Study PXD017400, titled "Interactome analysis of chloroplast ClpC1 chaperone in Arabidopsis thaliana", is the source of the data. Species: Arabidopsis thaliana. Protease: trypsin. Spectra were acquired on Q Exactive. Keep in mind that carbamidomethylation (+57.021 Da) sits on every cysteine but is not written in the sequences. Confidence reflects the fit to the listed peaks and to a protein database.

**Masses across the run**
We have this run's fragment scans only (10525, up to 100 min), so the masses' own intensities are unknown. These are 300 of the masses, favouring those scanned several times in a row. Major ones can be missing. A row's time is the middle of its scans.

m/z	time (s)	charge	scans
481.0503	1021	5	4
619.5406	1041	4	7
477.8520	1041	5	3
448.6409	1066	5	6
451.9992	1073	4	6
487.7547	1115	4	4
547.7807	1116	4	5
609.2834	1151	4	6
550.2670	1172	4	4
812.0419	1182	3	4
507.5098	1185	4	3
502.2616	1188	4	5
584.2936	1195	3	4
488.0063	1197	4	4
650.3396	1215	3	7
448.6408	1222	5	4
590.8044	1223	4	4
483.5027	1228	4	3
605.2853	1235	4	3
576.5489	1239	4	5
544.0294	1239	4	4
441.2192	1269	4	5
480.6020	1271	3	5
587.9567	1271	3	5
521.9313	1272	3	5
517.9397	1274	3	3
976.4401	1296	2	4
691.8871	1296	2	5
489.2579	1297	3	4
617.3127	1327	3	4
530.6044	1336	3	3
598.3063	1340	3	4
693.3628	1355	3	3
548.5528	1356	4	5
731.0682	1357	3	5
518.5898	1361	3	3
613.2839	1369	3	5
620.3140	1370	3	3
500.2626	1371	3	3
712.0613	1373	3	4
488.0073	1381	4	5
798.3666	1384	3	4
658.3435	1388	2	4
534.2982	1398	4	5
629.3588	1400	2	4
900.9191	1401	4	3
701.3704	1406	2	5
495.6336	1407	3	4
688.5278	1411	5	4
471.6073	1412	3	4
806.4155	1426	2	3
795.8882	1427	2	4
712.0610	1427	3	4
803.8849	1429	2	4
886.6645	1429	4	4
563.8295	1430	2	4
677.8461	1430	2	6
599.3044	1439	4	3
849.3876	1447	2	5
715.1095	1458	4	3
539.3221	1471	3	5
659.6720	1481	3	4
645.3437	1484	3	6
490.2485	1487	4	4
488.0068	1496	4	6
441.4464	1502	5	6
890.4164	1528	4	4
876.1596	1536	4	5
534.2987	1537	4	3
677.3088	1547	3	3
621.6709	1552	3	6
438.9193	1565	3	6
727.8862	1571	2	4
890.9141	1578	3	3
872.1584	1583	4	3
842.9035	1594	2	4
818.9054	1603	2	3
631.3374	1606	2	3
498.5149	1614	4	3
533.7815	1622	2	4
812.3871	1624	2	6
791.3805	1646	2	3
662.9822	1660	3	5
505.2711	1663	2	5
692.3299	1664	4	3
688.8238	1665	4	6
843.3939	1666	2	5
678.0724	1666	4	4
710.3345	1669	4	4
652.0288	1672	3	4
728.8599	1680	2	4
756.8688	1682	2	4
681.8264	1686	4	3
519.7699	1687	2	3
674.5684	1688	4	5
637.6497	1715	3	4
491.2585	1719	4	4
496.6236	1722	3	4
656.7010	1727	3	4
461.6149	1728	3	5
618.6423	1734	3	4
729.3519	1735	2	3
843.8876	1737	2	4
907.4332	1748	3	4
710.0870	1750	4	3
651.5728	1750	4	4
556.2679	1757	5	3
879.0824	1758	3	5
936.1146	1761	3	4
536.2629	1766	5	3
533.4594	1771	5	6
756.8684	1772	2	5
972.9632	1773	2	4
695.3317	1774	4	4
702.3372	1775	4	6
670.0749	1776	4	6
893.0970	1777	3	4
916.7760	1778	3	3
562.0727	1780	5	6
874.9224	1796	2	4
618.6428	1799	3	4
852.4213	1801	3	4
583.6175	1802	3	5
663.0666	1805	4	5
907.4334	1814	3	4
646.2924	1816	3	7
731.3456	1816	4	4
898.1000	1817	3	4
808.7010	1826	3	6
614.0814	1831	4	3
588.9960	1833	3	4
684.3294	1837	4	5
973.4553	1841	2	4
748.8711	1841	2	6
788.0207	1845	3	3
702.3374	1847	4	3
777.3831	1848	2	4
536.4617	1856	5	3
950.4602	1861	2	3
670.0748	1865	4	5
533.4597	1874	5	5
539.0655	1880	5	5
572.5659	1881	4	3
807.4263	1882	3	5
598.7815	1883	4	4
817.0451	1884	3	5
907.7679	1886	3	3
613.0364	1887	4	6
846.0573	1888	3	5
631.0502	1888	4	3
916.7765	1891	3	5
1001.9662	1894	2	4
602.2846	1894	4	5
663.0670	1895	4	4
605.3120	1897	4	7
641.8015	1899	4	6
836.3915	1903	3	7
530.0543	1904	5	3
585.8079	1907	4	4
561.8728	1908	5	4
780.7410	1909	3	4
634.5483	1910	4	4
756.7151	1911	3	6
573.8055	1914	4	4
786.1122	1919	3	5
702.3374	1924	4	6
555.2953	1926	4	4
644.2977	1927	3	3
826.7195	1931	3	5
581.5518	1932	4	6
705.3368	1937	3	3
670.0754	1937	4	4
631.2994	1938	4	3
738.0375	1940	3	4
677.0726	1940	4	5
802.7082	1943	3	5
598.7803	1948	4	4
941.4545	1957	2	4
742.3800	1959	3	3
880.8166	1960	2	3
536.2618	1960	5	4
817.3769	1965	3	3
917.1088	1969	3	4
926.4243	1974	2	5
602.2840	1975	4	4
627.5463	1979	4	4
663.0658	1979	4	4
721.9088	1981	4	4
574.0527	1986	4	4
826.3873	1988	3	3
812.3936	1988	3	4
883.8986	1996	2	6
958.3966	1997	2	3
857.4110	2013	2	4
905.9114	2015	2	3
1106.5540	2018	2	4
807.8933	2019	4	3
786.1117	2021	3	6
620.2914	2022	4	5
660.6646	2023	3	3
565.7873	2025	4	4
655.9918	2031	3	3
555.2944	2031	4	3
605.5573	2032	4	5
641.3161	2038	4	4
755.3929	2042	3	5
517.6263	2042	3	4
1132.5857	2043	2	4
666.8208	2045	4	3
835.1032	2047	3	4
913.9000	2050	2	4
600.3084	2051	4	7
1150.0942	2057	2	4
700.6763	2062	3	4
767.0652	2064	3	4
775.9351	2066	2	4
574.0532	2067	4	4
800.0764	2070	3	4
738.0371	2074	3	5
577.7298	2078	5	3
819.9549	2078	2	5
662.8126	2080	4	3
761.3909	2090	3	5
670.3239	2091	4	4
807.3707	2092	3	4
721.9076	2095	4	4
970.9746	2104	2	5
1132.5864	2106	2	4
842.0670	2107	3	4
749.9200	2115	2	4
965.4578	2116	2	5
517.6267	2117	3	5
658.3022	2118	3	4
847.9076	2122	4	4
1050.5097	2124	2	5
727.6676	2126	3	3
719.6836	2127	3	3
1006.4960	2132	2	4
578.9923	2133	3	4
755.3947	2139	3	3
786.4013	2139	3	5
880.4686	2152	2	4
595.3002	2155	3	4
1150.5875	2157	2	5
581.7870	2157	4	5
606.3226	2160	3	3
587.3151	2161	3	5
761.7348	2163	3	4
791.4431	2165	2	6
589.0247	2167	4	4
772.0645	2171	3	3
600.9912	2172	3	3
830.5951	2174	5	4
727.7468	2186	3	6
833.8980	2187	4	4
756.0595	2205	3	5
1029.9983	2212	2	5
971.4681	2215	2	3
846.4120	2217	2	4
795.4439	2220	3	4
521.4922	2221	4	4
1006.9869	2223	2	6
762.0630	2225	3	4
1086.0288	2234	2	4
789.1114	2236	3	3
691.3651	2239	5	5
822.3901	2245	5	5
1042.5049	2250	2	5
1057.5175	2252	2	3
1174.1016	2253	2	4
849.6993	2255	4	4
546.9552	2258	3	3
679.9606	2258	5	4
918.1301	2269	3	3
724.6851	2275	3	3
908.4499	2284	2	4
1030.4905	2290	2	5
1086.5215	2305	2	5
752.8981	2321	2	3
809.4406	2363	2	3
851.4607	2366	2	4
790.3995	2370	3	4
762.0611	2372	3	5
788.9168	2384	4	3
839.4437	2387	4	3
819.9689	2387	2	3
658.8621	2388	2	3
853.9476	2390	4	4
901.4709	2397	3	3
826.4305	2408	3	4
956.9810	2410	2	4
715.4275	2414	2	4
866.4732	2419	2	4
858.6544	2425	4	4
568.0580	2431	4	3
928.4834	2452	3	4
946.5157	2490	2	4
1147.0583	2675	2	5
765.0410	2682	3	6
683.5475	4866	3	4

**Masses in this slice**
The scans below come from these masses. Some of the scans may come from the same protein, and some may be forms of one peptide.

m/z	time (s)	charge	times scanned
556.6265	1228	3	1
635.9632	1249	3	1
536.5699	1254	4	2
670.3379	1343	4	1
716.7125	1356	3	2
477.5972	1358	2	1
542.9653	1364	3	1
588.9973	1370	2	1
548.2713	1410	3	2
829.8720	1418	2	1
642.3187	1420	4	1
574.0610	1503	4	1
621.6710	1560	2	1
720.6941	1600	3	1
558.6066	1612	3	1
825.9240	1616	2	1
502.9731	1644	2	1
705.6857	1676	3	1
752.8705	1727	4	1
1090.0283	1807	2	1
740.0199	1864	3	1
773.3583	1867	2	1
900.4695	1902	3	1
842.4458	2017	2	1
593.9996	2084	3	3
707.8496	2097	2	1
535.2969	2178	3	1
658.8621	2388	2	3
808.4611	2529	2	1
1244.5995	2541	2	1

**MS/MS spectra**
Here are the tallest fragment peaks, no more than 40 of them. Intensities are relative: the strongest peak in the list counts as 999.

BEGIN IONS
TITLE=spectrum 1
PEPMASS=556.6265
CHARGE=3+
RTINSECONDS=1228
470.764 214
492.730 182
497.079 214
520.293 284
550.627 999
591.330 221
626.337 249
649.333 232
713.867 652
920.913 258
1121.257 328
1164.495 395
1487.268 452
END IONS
Identified fragments: 470.764 (y9++), 520.293 (y10++ +V), 649.333 (y12++ +EE), 713.867 (y13++ +E), 550.627 (parent-H2O+++)
Interpretation: QLEEEVEVRGPPASK
ID confidence: fairly confident

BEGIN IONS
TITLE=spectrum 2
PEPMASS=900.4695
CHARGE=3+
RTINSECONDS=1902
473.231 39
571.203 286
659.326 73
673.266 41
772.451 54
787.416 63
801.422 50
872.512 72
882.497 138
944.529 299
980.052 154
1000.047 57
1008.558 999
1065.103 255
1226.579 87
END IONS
Identified fragments: 772.451 (y15++), 872.512 (y17++ +LS), 944.529 (y19++ +GS), 980.052 (y20++ +A), 1008.558 (y21++ +G), 1065.103 (y22++ +I), 571.203 (b5), 1000.047 (y21-NH3++)
Interpretation: [Gln->pyro-Glu]-QESNEIGAGSLSLASATGSSDRLPLKK
ID confidence: tentative

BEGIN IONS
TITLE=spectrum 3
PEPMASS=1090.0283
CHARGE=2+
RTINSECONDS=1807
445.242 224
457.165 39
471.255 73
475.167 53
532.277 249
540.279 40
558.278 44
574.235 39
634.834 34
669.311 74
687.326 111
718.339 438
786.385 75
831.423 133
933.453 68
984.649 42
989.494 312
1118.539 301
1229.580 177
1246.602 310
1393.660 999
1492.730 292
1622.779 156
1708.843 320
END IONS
Identified fragments: 445.242 (y5), 532.277 (y6 +S), 718.339 (y8 +GE), 831.423 (y9 +I), 989.494 (y11 +GT), 1118.539 (y12 +E), 1246.602 (y13 +Q), 1393.660 (y14 +F), 1492.730 (y15 +V), 558.278 (b5), 687.326 (b6 +E), 786.385 (b7 +V), 933.453 (b8 +F), 669.311 (b6-H2O), 1229.580 (b11-H2O), 475.167 (int EESE)
Interpretation: LVEESEVFQEGTIGESPSGGK
ID confidence: confident

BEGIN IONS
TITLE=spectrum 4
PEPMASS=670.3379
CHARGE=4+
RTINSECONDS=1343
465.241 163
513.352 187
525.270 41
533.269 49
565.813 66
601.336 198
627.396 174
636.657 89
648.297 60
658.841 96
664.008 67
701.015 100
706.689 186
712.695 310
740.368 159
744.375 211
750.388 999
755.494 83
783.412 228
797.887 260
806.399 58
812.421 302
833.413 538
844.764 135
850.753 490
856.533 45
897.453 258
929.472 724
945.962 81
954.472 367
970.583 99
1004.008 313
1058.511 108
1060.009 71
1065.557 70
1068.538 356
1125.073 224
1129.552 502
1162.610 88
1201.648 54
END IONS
Identified fragments: 513.352 (y4), 627.396 (y5 +N), 755.494 (y6 +K), 856.533 (y7 +T), 970.583 (y8 +N), 565.813 (y9++ +C), 1201.648 (y10 +A), 601.336 (y10++), 658.841 (y11++ +D), 740.368 (y12++ +Y), 797.887 (y13++ +D), 833.413 (y14++ +A), 897.453 (y15++ +K), 954.472 (y16++ +N), 636.657 (y16+++), 1004.008 (y17++ +V), 1068.538 (y18++ +E), 712.695 (y18+++), 1125.073 (y19++ +L), 750.388 (y19+++), 783.412 (y20+++ +V), 812.421 (y21+++ +S), 850.753 (y22+++ +D), 945.962 (y16-NH3++), 1060.009 (y18-NH3++), 525.270 (b6-H2O)
Interpretation: GADSVLEVNKADYDACNTKNPIKR
ID confidence: confident

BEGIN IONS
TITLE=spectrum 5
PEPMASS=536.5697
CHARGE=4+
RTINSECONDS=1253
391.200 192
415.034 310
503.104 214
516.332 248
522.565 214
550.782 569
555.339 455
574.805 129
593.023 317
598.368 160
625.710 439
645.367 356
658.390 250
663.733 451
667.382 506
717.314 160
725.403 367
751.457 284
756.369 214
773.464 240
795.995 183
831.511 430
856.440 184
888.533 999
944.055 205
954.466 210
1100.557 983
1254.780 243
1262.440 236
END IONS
Identified fragments: 516.332 (y4), 645.367 (y5 +E), 773.464 (y6 +K), 795.995 (y14++), 831.511 (y15++ +A), 888.533 (y16++ +N), 625.710 (y17+++ +V), 663.733 (y18+++ +N)
Interpretation: GPNVNAAVRPLPALKENVKR
ID confidence: fairly confident

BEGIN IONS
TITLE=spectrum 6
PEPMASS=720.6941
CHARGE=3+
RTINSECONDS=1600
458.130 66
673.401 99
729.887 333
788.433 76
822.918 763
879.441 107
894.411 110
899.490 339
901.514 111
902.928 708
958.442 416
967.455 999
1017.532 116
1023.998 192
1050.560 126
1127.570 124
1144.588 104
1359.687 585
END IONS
Identified fragments: 673.401 (y5), 788.433 (y6 +D), 901.514 (y7 +I), 1144.588 (y9 +QD), 1359.687 (y11 +SQ), 729.887 (y12++ +V), 822.918 (y14++ +GE), 902.928 (y15++ +C), 967.455 (y16++ +E), 1023.998 (y17++ +L), 1127.570 (y9-NH3), 894.411 (y15-NH3++), 958.442 (y16-H2O++)
Interpretation: LLECGEVSQQDIDRIQEK
ID confidence: confident

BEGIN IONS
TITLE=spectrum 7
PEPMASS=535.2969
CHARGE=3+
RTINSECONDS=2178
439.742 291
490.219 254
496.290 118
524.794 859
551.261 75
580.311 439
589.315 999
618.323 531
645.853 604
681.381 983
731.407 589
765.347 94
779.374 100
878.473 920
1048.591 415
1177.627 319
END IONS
Identified fragments: 490.219 (y4), 618.323 (y5 +K), 731.407 (y6 +L), 878.473 (y7 +F), 439.742 (y7++), 496.290 (y8++ +L), 1048.591 (y9 +G), 524.794 (y9++), 1177.627 (y10 +E), 589.315 (y10++), 645.853 (y11++ +L), 681.381 (y12++ +A), 580.311 (y10-H2O++)
Interpretation: EIALEGLFLKEEGR
ID confidence: confident

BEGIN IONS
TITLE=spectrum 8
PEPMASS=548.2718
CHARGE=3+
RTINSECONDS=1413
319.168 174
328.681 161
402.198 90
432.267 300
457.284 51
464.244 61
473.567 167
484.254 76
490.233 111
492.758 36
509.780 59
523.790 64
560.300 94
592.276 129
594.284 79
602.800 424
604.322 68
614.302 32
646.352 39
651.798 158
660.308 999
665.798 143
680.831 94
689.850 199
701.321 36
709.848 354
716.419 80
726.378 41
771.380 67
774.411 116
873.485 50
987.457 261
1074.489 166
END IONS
Identified fragments: 328.681 (y6++), 771.380 (y7 +D), 464.244 (y8++ +R), 602.800 (y10++ +NY), 660.308 (y11++ +D), 709.848 (y12++ +V), 473.567 (y12+++), 987.457 (b8), 1074.489 (b9 +S), 594.284 (y10-NH3++), 651.798 (y11-NH3++)
Interpretation: [Gln->pyro-Glu]-QLVDNYRDSHLGSR
ID confidence: confident

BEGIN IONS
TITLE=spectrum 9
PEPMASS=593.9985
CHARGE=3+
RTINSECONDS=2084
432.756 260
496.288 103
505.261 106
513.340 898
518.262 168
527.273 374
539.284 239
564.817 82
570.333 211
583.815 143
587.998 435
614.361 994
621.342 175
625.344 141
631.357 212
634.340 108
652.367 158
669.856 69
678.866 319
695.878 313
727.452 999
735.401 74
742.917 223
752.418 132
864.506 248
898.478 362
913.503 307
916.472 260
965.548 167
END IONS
Identified fragments: 614.361 (y5), 727.452 (y6 +L), 864.506 (y7 +H), 432.756 (y7++), 965.548 (y8 +T), 564.817 (y9++ +Y), 678.866 (y11++ +DL), 742.917 (y12++ +K), 539.284 (b5), 652.367 (b6 +L), 916.472 (b8 +YT), 527.273 (b9++ +H), 583.815 (b10++ +L), 634.340 (b11++ +T), 496.288 (y4-NH3), 669.856 (y11-H2O++), 898.478 (b8-H2O), 518.262 (b9-H2O++), 587.998 (parent-H2O+++)
Interpretation: [Gln->pyro-Glu]-QALKDLYTHLTPIQR
ID confidence: confident

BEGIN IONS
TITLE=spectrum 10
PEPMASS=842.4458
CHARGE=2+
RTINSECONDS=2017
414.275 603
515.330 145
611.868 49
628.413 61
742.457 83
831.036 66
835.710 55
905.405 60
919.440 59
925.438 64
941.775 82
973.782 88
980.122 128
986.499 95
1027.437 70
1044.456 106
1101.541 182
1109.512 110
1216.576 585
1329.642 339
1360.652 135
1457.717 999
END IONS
Identified fragments: 414.275 (y4), 628.413 (y6 +LT), 742.457 (y7 +N), 986.499 (y9 +DE), 1101.541 (y10 +D), 1216.576 (y11 +D), 1329.642 (y12 +L), 1457.717 (y14 +GA)
Interpretation: IIGALDDDENLTPLGK
ID confidence: confident

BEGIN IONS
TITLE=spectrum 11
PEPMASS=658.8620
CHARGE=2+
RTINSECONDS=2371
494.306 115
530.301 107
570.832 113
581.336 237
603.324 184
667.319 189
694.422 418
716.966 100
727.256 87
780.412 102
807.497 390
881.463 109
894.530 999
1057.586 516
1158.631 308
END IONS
Identified fragments: 494.306 (y4), 581.336 (y5 +S), 694.422 (y6 +L), 807.497 (y7 +L), 894.530 (y8 +S), 1057.586 (y9 +Y), 1158.631 (y10 +T)
Interpretation: SATYSLLSSFIK
ID confidence: confident

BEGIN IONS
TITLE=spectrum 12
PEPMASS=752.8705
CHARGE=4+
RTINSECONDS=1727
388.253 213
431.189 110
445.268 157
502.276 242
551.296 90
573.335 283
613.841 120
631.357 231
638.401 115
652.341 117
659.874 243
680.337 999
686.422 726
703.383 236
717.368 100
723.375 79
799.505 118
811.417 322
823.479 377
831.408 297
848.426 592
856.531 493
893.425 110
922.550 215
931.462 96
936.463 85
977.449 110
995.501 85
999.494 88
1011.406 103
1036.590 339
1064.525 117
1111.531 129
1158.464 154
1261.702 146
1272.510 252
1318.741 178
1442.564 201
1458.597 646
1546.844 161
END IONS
Identified fragments: 388.253 (y4), 638.401 (y6 +HI), 823.479 (y8 +NA), 922.550 (y9 +V), 1036.590 (y10 +N), 1261.702 (y12 +PQ), 631.357 (y12++), 1318.741 (y13 +G), 659.874 (y13++), 703.383 (y14++ +S), 811.417 (y16++ +DT), 551.296 (b6), 680.337 (b7 +E), 848.426 (b9 +PA), 995.501 (b10 +F), 893.425 (b26+++), 652.341 (a7)
Interpretation: VHLSGGEPAFDNYDTSGPQNVNAHIGLAK
ID confidence: confident
Apparently also in the isolation window: DATEVNHEDFNEGIIQVQAK/3 at m/z 753.03, with 573.335 (y5), 686.422 (y6), 799.505 (y7), 856.531 (y8), 1011.406 (b9), 1272.510 (b11)

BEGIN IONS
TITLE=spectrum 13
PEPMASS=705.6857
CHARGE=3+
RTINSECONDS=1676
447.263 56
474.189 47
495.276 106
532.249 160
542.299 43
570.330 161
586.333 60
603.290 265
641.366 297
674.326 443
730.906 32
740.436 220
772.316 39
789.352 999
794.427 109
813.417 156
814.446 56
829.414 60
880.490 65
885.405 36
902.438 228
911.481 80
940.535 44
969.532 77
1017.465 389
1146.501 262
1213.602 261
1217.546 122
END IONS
Identified fragments: 532.249 (y4), 603.290 (y5 +A), 674.326 (y6 +A), 789.352 (y7 +D), 902.438 (y8 +I), 1017.465 (y9 +D), 1146.501 (y10 +E), 1217.546 (y11 +A), 570.330 (b6), 641.366 (b7 +A), 740.436 (b8 +V), 969.532 (b11 +ASA), 1213.602 (b13 +ED), 772.316 (y7-NH3), 885.405 (y8-NH3), 880.490 (b10-H2O)
Interpretation: DKGVAVAVASAEDIDAANNER
ID confidence: confident

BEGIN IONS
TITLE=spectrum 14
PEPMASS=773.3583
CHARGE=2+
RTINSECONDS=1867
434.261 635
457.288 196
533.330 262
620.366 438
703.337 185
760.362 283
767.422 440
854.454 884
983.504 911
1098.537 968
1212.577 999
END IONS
Identified fragments: 434.261 (y4), 533.330 (y5 +V), 620.366 (y6 +S), 767.422 (y7 +F), 854.454 (y8 +S), 983.504 (y9 +E), 1098.537 (y10 +D), 1212.577 (y11 +N)
Interpretation: ADFNDESFSVSISK
ID confidence: confident

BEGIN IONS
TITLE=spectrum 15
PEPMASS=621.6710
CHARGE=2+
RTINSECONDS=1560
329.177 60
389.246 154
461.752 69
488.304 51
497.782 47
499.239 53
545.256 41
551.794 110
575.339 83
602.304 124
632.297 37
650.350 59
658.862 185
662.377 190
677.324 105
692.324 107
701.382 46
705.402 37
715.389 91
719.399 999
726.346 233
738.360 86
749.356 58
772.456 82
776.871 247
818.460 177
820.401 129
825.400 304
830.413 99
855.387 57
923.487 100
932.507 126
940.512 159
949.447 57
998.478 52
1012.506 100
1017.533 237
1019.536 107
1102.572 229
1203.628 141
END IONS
Identified fragments: none
Interpretation: none found

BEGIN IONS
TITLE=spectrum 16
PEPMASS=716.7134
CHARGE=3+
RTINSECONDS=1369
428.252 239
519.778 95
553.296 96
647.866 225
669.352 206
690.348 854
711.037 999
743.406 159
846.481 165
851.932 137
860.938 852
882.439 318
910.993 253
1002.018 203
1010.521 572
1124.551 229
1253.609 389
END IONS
Identified fragments: 553.296 (y4), 882.439 (y7 +NSQ), 1124.551 (y9 +EL), 1253.609 (y10 +E), 860.938 (y14++), 1010.521 (y17++ +GEI), 428.252 (b4), 851.932 (y14-H2O++), 1002.018 (y17-NH3++), 711.037 (parent-NH3+++)
Interpretation: KGEIPELKEELNSQYKDK
ID confidence: fairly confident

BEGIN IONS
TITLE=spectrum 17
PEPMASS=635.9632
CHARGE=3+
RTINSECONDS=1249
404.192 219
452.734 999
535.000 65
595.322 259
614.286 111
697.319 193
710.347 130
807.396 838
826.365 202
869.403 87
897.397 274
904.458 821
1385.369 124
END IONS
Identified fragments: 807.396 (y7), 404.192 (y7++), 697.319 (y12++), 614.286 (b5)
Interpretation: YYSVTNEIEGAIEMMR
ID confidence: tentative

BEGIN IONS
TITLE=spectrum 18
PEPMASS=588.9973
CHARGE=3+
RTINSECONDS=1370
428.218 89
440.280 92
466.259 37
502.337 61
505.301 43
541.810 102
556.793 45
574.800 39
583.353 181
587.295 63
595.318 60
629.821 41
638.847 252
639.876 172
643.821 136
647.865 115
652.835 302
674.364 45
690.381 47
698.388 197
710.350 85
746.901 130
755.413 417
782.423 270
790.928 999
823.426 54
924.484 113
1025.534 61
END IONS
Identified fragments: 502.337 (y4), 505.301 (y8++), 583.353 (y10++ +GV), 647.865 (y11++ +E), 698.388 (y12++ +T), 755.413 (y13++ +N), 790.928 (y14++ +A), 746.901 (y13-NH3++), 782.423 (y14-NH3++)
Interpretation: ALANTEGVHRVDLLTR
ID confidence: fairly confident

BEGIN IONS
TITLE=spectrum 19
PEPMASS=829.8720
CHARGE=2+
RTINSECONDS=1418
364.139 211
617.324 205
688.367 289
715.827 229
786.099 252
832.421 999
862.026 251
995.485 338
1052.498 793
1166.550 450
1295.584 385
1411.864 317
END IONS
Identified fragments: 617.324 (y5), 688.367 (y6 +A), 832.421 (y8 +GS), 995.485 (y9 +Y), 1052.498 (y10 +G), 1166.550 (y11 +N), 1295.584 (y12 +E)
Interpretation: YAEENGYGSAEEAIR
ID confidence: confident

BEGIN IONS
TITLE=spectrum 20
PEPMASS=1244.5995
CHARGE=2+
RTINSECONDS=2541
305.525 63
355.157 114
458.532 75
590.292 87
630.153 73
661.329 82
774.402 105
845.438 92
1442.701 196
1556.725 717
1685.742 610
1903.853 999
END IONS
Identified fragments: 590.292 (y5), 661.329 (y6 +A), 774.402 (y7 +L), 845.438 (y8 +A), 1556.725 (y15), 1685.742 (y16 +E), 1903.853 (y18 +AF), 355.157 (b4-H2O)
Interpretation: DLGSLVAFEDGTSTSYALASAQER
ID confidence: fairly confident

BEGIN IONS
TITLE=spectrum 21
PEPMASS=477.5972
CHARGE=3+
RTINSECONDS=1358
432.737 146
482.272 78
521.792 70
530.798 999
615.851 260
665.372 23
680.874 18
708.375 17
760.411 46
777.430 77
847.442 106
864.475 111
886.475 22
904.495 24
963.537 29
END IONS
Identified fragments: 777.430 (y6), 864.475 (y7 +S), 432.737 (y7++), 963.537 (y8 +V), 482.272 (y8++), 530.798 (y9++ +P), 615.851 (y11++ +GI), 760.411 (y6-NH3), 847.442 (y7-NH3), 521.792 (y9-H2O++)
Interpretation: AEGIPVSPYSVRR
ID confidence: fairly confident

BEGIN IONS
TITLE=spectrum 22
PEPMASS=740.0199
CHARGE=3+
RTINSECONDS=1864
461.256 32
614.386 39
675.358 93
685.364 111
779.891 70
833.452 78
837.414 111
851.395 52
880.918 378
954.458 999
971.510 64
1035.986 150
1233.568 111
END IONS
Identified fragments: 675.358 (y5), 779.891 (y12++), 880.918 (y14++ +SD), 954.458 (y15++ +F), 1035.986 (y16++ +Y)
Interpretation: FYFSDQQLRDQDQQPFR
ID confidence: fairly confident

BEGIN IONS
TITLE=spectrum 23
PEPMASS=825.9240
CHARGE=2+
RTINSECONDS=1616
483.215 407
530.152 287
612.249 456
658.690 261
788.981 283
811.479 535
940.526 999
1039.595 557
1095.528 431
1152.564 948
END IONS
Identified fragments: 811.479 (y8), 940.526 (y9 +E), 1039.595 (y10 +V), 483.215 (b4), 612.249 (b5 +E), 1095.528 (b9), 1152.564 (b10 +G)
Interpretation: [Gln->pyro-Glu]-QLEEEVEVRGPPASK
ID confidence: fairly confident

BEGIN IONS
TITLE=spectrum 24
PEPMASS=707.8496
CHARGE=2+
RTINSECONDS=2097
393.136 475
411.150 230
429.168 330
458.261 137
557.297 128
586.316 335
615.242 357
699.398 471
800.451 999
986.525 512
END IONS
Identified fragments: 458.261 (y4), 586.316 (y5 +Q), 699.398 (y6 +I), 800.451 (y7 +T), 986.525 (y8 +W), 429.168 (b4), 615.242 (b5 +W), 411.150 (b4-H2O)
Interpretation: [Gln->pyro-Glu]-QSTEWTIQVDPK
ID confidence: fairly confident

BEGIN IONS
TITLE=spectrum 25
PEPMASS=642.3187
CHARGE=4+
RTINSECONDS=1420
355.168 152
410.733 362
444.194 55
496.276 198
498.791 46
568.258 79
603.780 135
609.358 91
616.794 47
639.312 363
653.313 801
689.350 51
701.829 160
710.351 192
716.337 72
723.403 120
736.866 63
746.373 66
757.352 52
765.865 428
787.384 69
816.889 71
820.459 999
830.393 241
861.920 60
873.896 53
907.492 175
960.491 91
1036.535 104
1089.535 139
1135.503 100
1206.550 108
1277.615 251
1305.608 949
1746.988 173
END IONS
Identified fragments: 496.276 (y4), 609.358 (y5 +I), 723.403 (y6 +N), 820.459 (y7 +P), 410.733 (y7++), 907.492 (y8 +S), 1036.535 (y9 +E), 1135.503 (b9), 568.258 (b9++), 1206.550 (b10 +A), 603.780 (b10++), 1305.608 (b11 +V), 653.313 (b11++), 701.829 (b12++ +P), 765.865 (b13++ +Q), 830.393 (b14++ +E), 873.896 (b15++ +S), 757.352 (b13-NH3++), 1277.615 (a11)
Interpretation: SEENFKREDAVPQESPNISYVK
ID confidence: fairly confident

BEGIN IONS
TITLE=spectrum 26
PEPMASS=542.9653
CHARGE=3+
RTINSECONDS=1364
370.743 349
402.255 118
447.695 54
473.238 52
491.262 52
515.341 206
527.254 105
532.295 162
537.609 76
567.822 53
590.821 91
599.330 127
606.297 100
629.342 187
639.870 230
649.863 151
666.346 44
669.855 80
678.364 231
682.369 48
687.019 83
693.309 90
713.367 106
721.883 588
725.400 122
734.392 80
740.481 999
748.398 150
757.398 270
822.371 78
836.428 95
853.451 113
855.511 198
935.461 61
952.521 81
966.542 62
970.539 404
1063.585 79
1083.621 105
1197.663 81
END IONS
Identified fragments: 740.481 (y6), 370.743 (y6++), 855.511 (y7 +D), 970.539 (y8 +D), 1083.621 (y9 +L), 1197.663 (y10 +N), 599.330 (y10++), 649.863 (y11++ +T), 678.364 (y12++ +G), 721.883 (y13++ +S), 757.398 (y14++ +A), 669.855 (b13++), 952.521 (y8-H2O), 590.821 (y10-NH3++), 713.367 (y13-NH3++), 748.398 (y14-H2O++), 527.254 (b6-NH3)
Interpretation: IASGTNLDDPKLINR
ID confidence: confident

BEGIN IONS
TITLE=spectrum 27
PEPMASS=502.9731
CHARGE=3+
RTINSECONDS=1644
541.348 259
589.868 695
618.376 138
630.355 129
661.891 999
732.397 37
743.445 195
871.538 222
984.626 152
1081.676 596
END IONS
Identified fragments: 630.355 (y5), 743.445 (y6 +L), 871.538 (y7 +K), 984.626 (y8 +L), 1081.676 (y9 +P), 541.348 (y9++), 589.868 (y10++ +P), 618.376 (y11++ +G), 661.891 (y12++ +S)
Interpretation: AISGPPLKLQEVVR
ID confidence: confident

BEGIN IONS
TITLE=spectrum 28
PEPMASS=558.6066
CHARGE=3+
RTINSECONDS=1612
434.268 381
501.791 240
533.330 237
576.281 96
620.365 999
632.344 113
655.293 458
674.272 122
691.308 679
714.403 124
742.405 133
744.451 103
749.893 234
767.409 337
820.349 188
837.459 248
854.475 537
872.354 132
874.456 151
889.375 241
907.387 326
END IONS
Compared with scan 14, the neutral mass is about 128.10 Da heavier. Shared peaks include that scan's y4, y5 and y6.
Identified fragments: 434.268 (y4), 533.330 (y5 +V), 620.365 (y6 +S), 854.475 (y8 +SF), 576.281 (b5), 691.308 (b6 +D), 820.349 (b7 +E), 907.387 (b8 +S), 674.272 (b6-NH3), 889.375 (b8-H2O), 655.293 (b12-H2O++)
Interpretation: KADFNDESFSVSISK
ID confidence: confident

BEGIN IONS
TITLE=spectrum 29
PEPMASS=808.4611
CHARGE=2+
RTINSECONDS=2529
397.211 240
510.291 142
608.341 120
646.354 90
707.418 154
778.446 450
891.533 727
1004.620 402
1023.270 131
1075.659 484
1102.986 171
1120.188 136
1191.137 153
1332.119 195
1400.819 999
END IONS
Identified fragments: 608.341 (y5), 707.418 (y6 +V), 778.446 (y7 +A), 891.533 (y8 +L), 1004.620 (y9 +I), 1075.659 (y10 +A), 1400.819 (y13 +PDL), 397.211 (int PDLA), 510.291 (int PDLAI)
Interpretation: SQPDLAILAVNTFVK
ID confidence: confident

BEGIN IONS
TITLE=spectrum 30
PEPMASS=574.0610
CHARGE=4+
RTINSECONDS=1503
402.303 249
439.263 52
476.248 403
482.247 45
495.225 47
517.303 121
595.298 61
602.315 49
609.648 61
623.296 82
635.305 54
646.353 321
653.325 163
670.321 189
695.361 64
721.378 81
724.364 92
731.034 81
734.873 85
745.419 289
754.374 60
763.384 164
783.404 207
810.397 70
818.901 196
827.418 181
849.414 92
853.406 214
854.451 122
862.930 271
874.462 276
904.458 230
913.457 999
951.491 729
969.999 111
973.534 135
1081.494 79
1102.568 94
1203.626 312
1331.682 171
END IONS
Identified fragments: 646.353 (y5), 745.419 (y6 +V), 874.462 (y7 +E), 973.534 (y8 +V), 1102.568 (y9 +E), 1203.626 (y10 +T), 602.315 (y10++), 1331.682 (y11 +Q), 734.873 (y12++ +H), 763.384 (y13++ +G), 827.418 (y14++ +Q), 862.930 (y15++ +A), 913.457 (y16++ +T), 969.999 (y17++ +I), 754.374 (y13-H2O++), 818.901 (y14-NH3++), 904.458 (y16-H2O++)
Interpretation: IQLITAQGHQTEVEVEDVRK
ID confidence: confident

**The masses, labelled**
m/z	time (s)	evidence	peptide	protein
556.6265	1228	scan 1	QLEEEVEVRGPPASK	EDD1
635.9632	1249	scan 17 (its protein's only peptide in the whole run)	YYSVTNEIEGAIEMMR (uncertain)	At1g77405, if the peptide is right (rests on one peptide)
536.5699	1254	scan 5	GPNVNAAVRPLPALKENVKR	AGO1
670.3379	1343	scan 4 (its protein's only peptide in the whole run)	GADSVLEVNKADYDACNTKNPIKR	ENODL2 (rests on one peptide)
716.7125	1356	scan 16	KGEIPELKEELNSQYKDK	BETAB-AD (or a close relative)
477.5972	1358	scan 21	AEGIPVSPYSVRR	TPP2
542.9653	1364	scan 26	IASGTNLDDPKLINR	ARM repeat superfamily protein (F4IVJ8)
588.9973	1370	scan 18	ALANTEGVHRVDLLTR	SPS4
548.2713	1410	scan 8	[Gln->pyro-Glu]-QLVDNYRDSHLGSR	AGO1
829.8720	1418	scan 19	YAEENGYGSAEEAIR	THIC
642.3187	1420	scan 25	SEENFKREDAVPQESPNISYVK	SPS4
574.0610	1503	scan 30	IQLITAQGHQTEVEVEDVRK	peroxidase (A0A7G2FAV7)
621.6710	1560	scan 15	unlabelled	-
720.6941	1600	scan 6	LLECGEVSQQDIDRIQEK	2-oxoglutarate dehydrogenase, mitochondrial (F4IWV2)
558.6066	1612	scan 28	KADFNDESFSVSISK	At5g58410
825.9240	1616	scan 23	[Gln->pyro-Glu]-QLEEEVEVRGPPASK	EDD1
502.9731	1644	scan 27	AISGPPLKLQEVVR	ALPHA-ADR (or a close relative)
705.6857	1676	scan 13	DKGVAVAVASAEDIDAANNER	PREP1
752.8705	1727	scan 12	VHLSGGEPAFDNYDTSGPQNVNAHIGLAK	THIC
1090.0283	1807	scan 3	LVEESEVFQEGTIGESPSGGK	ARM repeat superfamily protein (F4IVJ8)
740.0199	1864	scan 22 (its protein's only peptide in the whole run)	FYFSDQQLRDQDQQPFR	RPPL1 (rests on one peptide)
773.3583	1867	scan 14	ADFNDESFSVSISK	At5g58410
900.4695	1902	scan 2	[Gln->pyro-Glu]-QESNEIGAGSLSLASATGSSDRLPLKK (uncertain)	Transducin family protein / WD-40 repeat family protein (F4IJ68), if the peptide is right
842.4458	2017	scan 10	IIGALDDDENLTPLGK	At1g48650
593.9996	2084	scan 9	[Gln->pyro-Glu]-QALKDLYTHLTPIQR	CAC3
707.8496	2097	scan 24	[Gln->pyro-Glu]-QSTEWTIQVDPK	TPP2
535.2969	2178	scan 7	EIALEGLFLKEEGR	ARM repeat superfamily protein (F4IVJ8)
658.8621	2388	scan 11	SATYSLLSSFIK	At5g58410
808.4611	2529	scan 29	SQPDLAILAVNTFVK	BETAB-AD (or a close relative)
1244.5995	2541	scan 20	DLGSLVAFEDGTSTSYALASAQER	SVR3

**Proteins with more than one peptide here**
- Scans 3, 7 and 26: 3 peptides of ARM repeat superfamily protein (At2g26780, F4IVJ8). These scans cover residues 267-281, 527-540 and 1015-1035 of its 1826 residues.
- Scans 5 and 8: 2 peptides of Protein argonaute 1 (AGO1, O04379). These scans cover residues 231-244 and 1024-1043 of its 1048 residues.
- Scans 11, 14 and 28: 3 peptides of E3 ubiquitin-protein ligase listerin (At5g58410, Q9FGI1). These scans cover residues 302-313 and 1724-1738 of its 1873 residues.
- Scans 12 and 19: 2 peptides of Phosphomethylpyrimidine synthase, chloroplastic (THIC, O82392). These scans cover residues 118-146 and 589-603 of its 644 residues.
- Scans 16 and 29: 2 peptides of Beta-adaptin-like protein B (BETAB-AD, Q9SUS3). These scans cover residues 14-31 and 81-95 of its 894 residues. Each could also come from a close relative.
- Scans 18 and 25: 2 peptides of Sucrose-phosphate synthase 4 (SPS4, F4JLK2). These scans cover residues 232-247 and 1011-1032 of its 1050 residues.
- Scans 21 and 24: 2 peptides of Tripeptidyl-peptidase 2 (TPP2, F4JVN6). These scans cover residues 577-589 and 660-671 of its 1380 residues.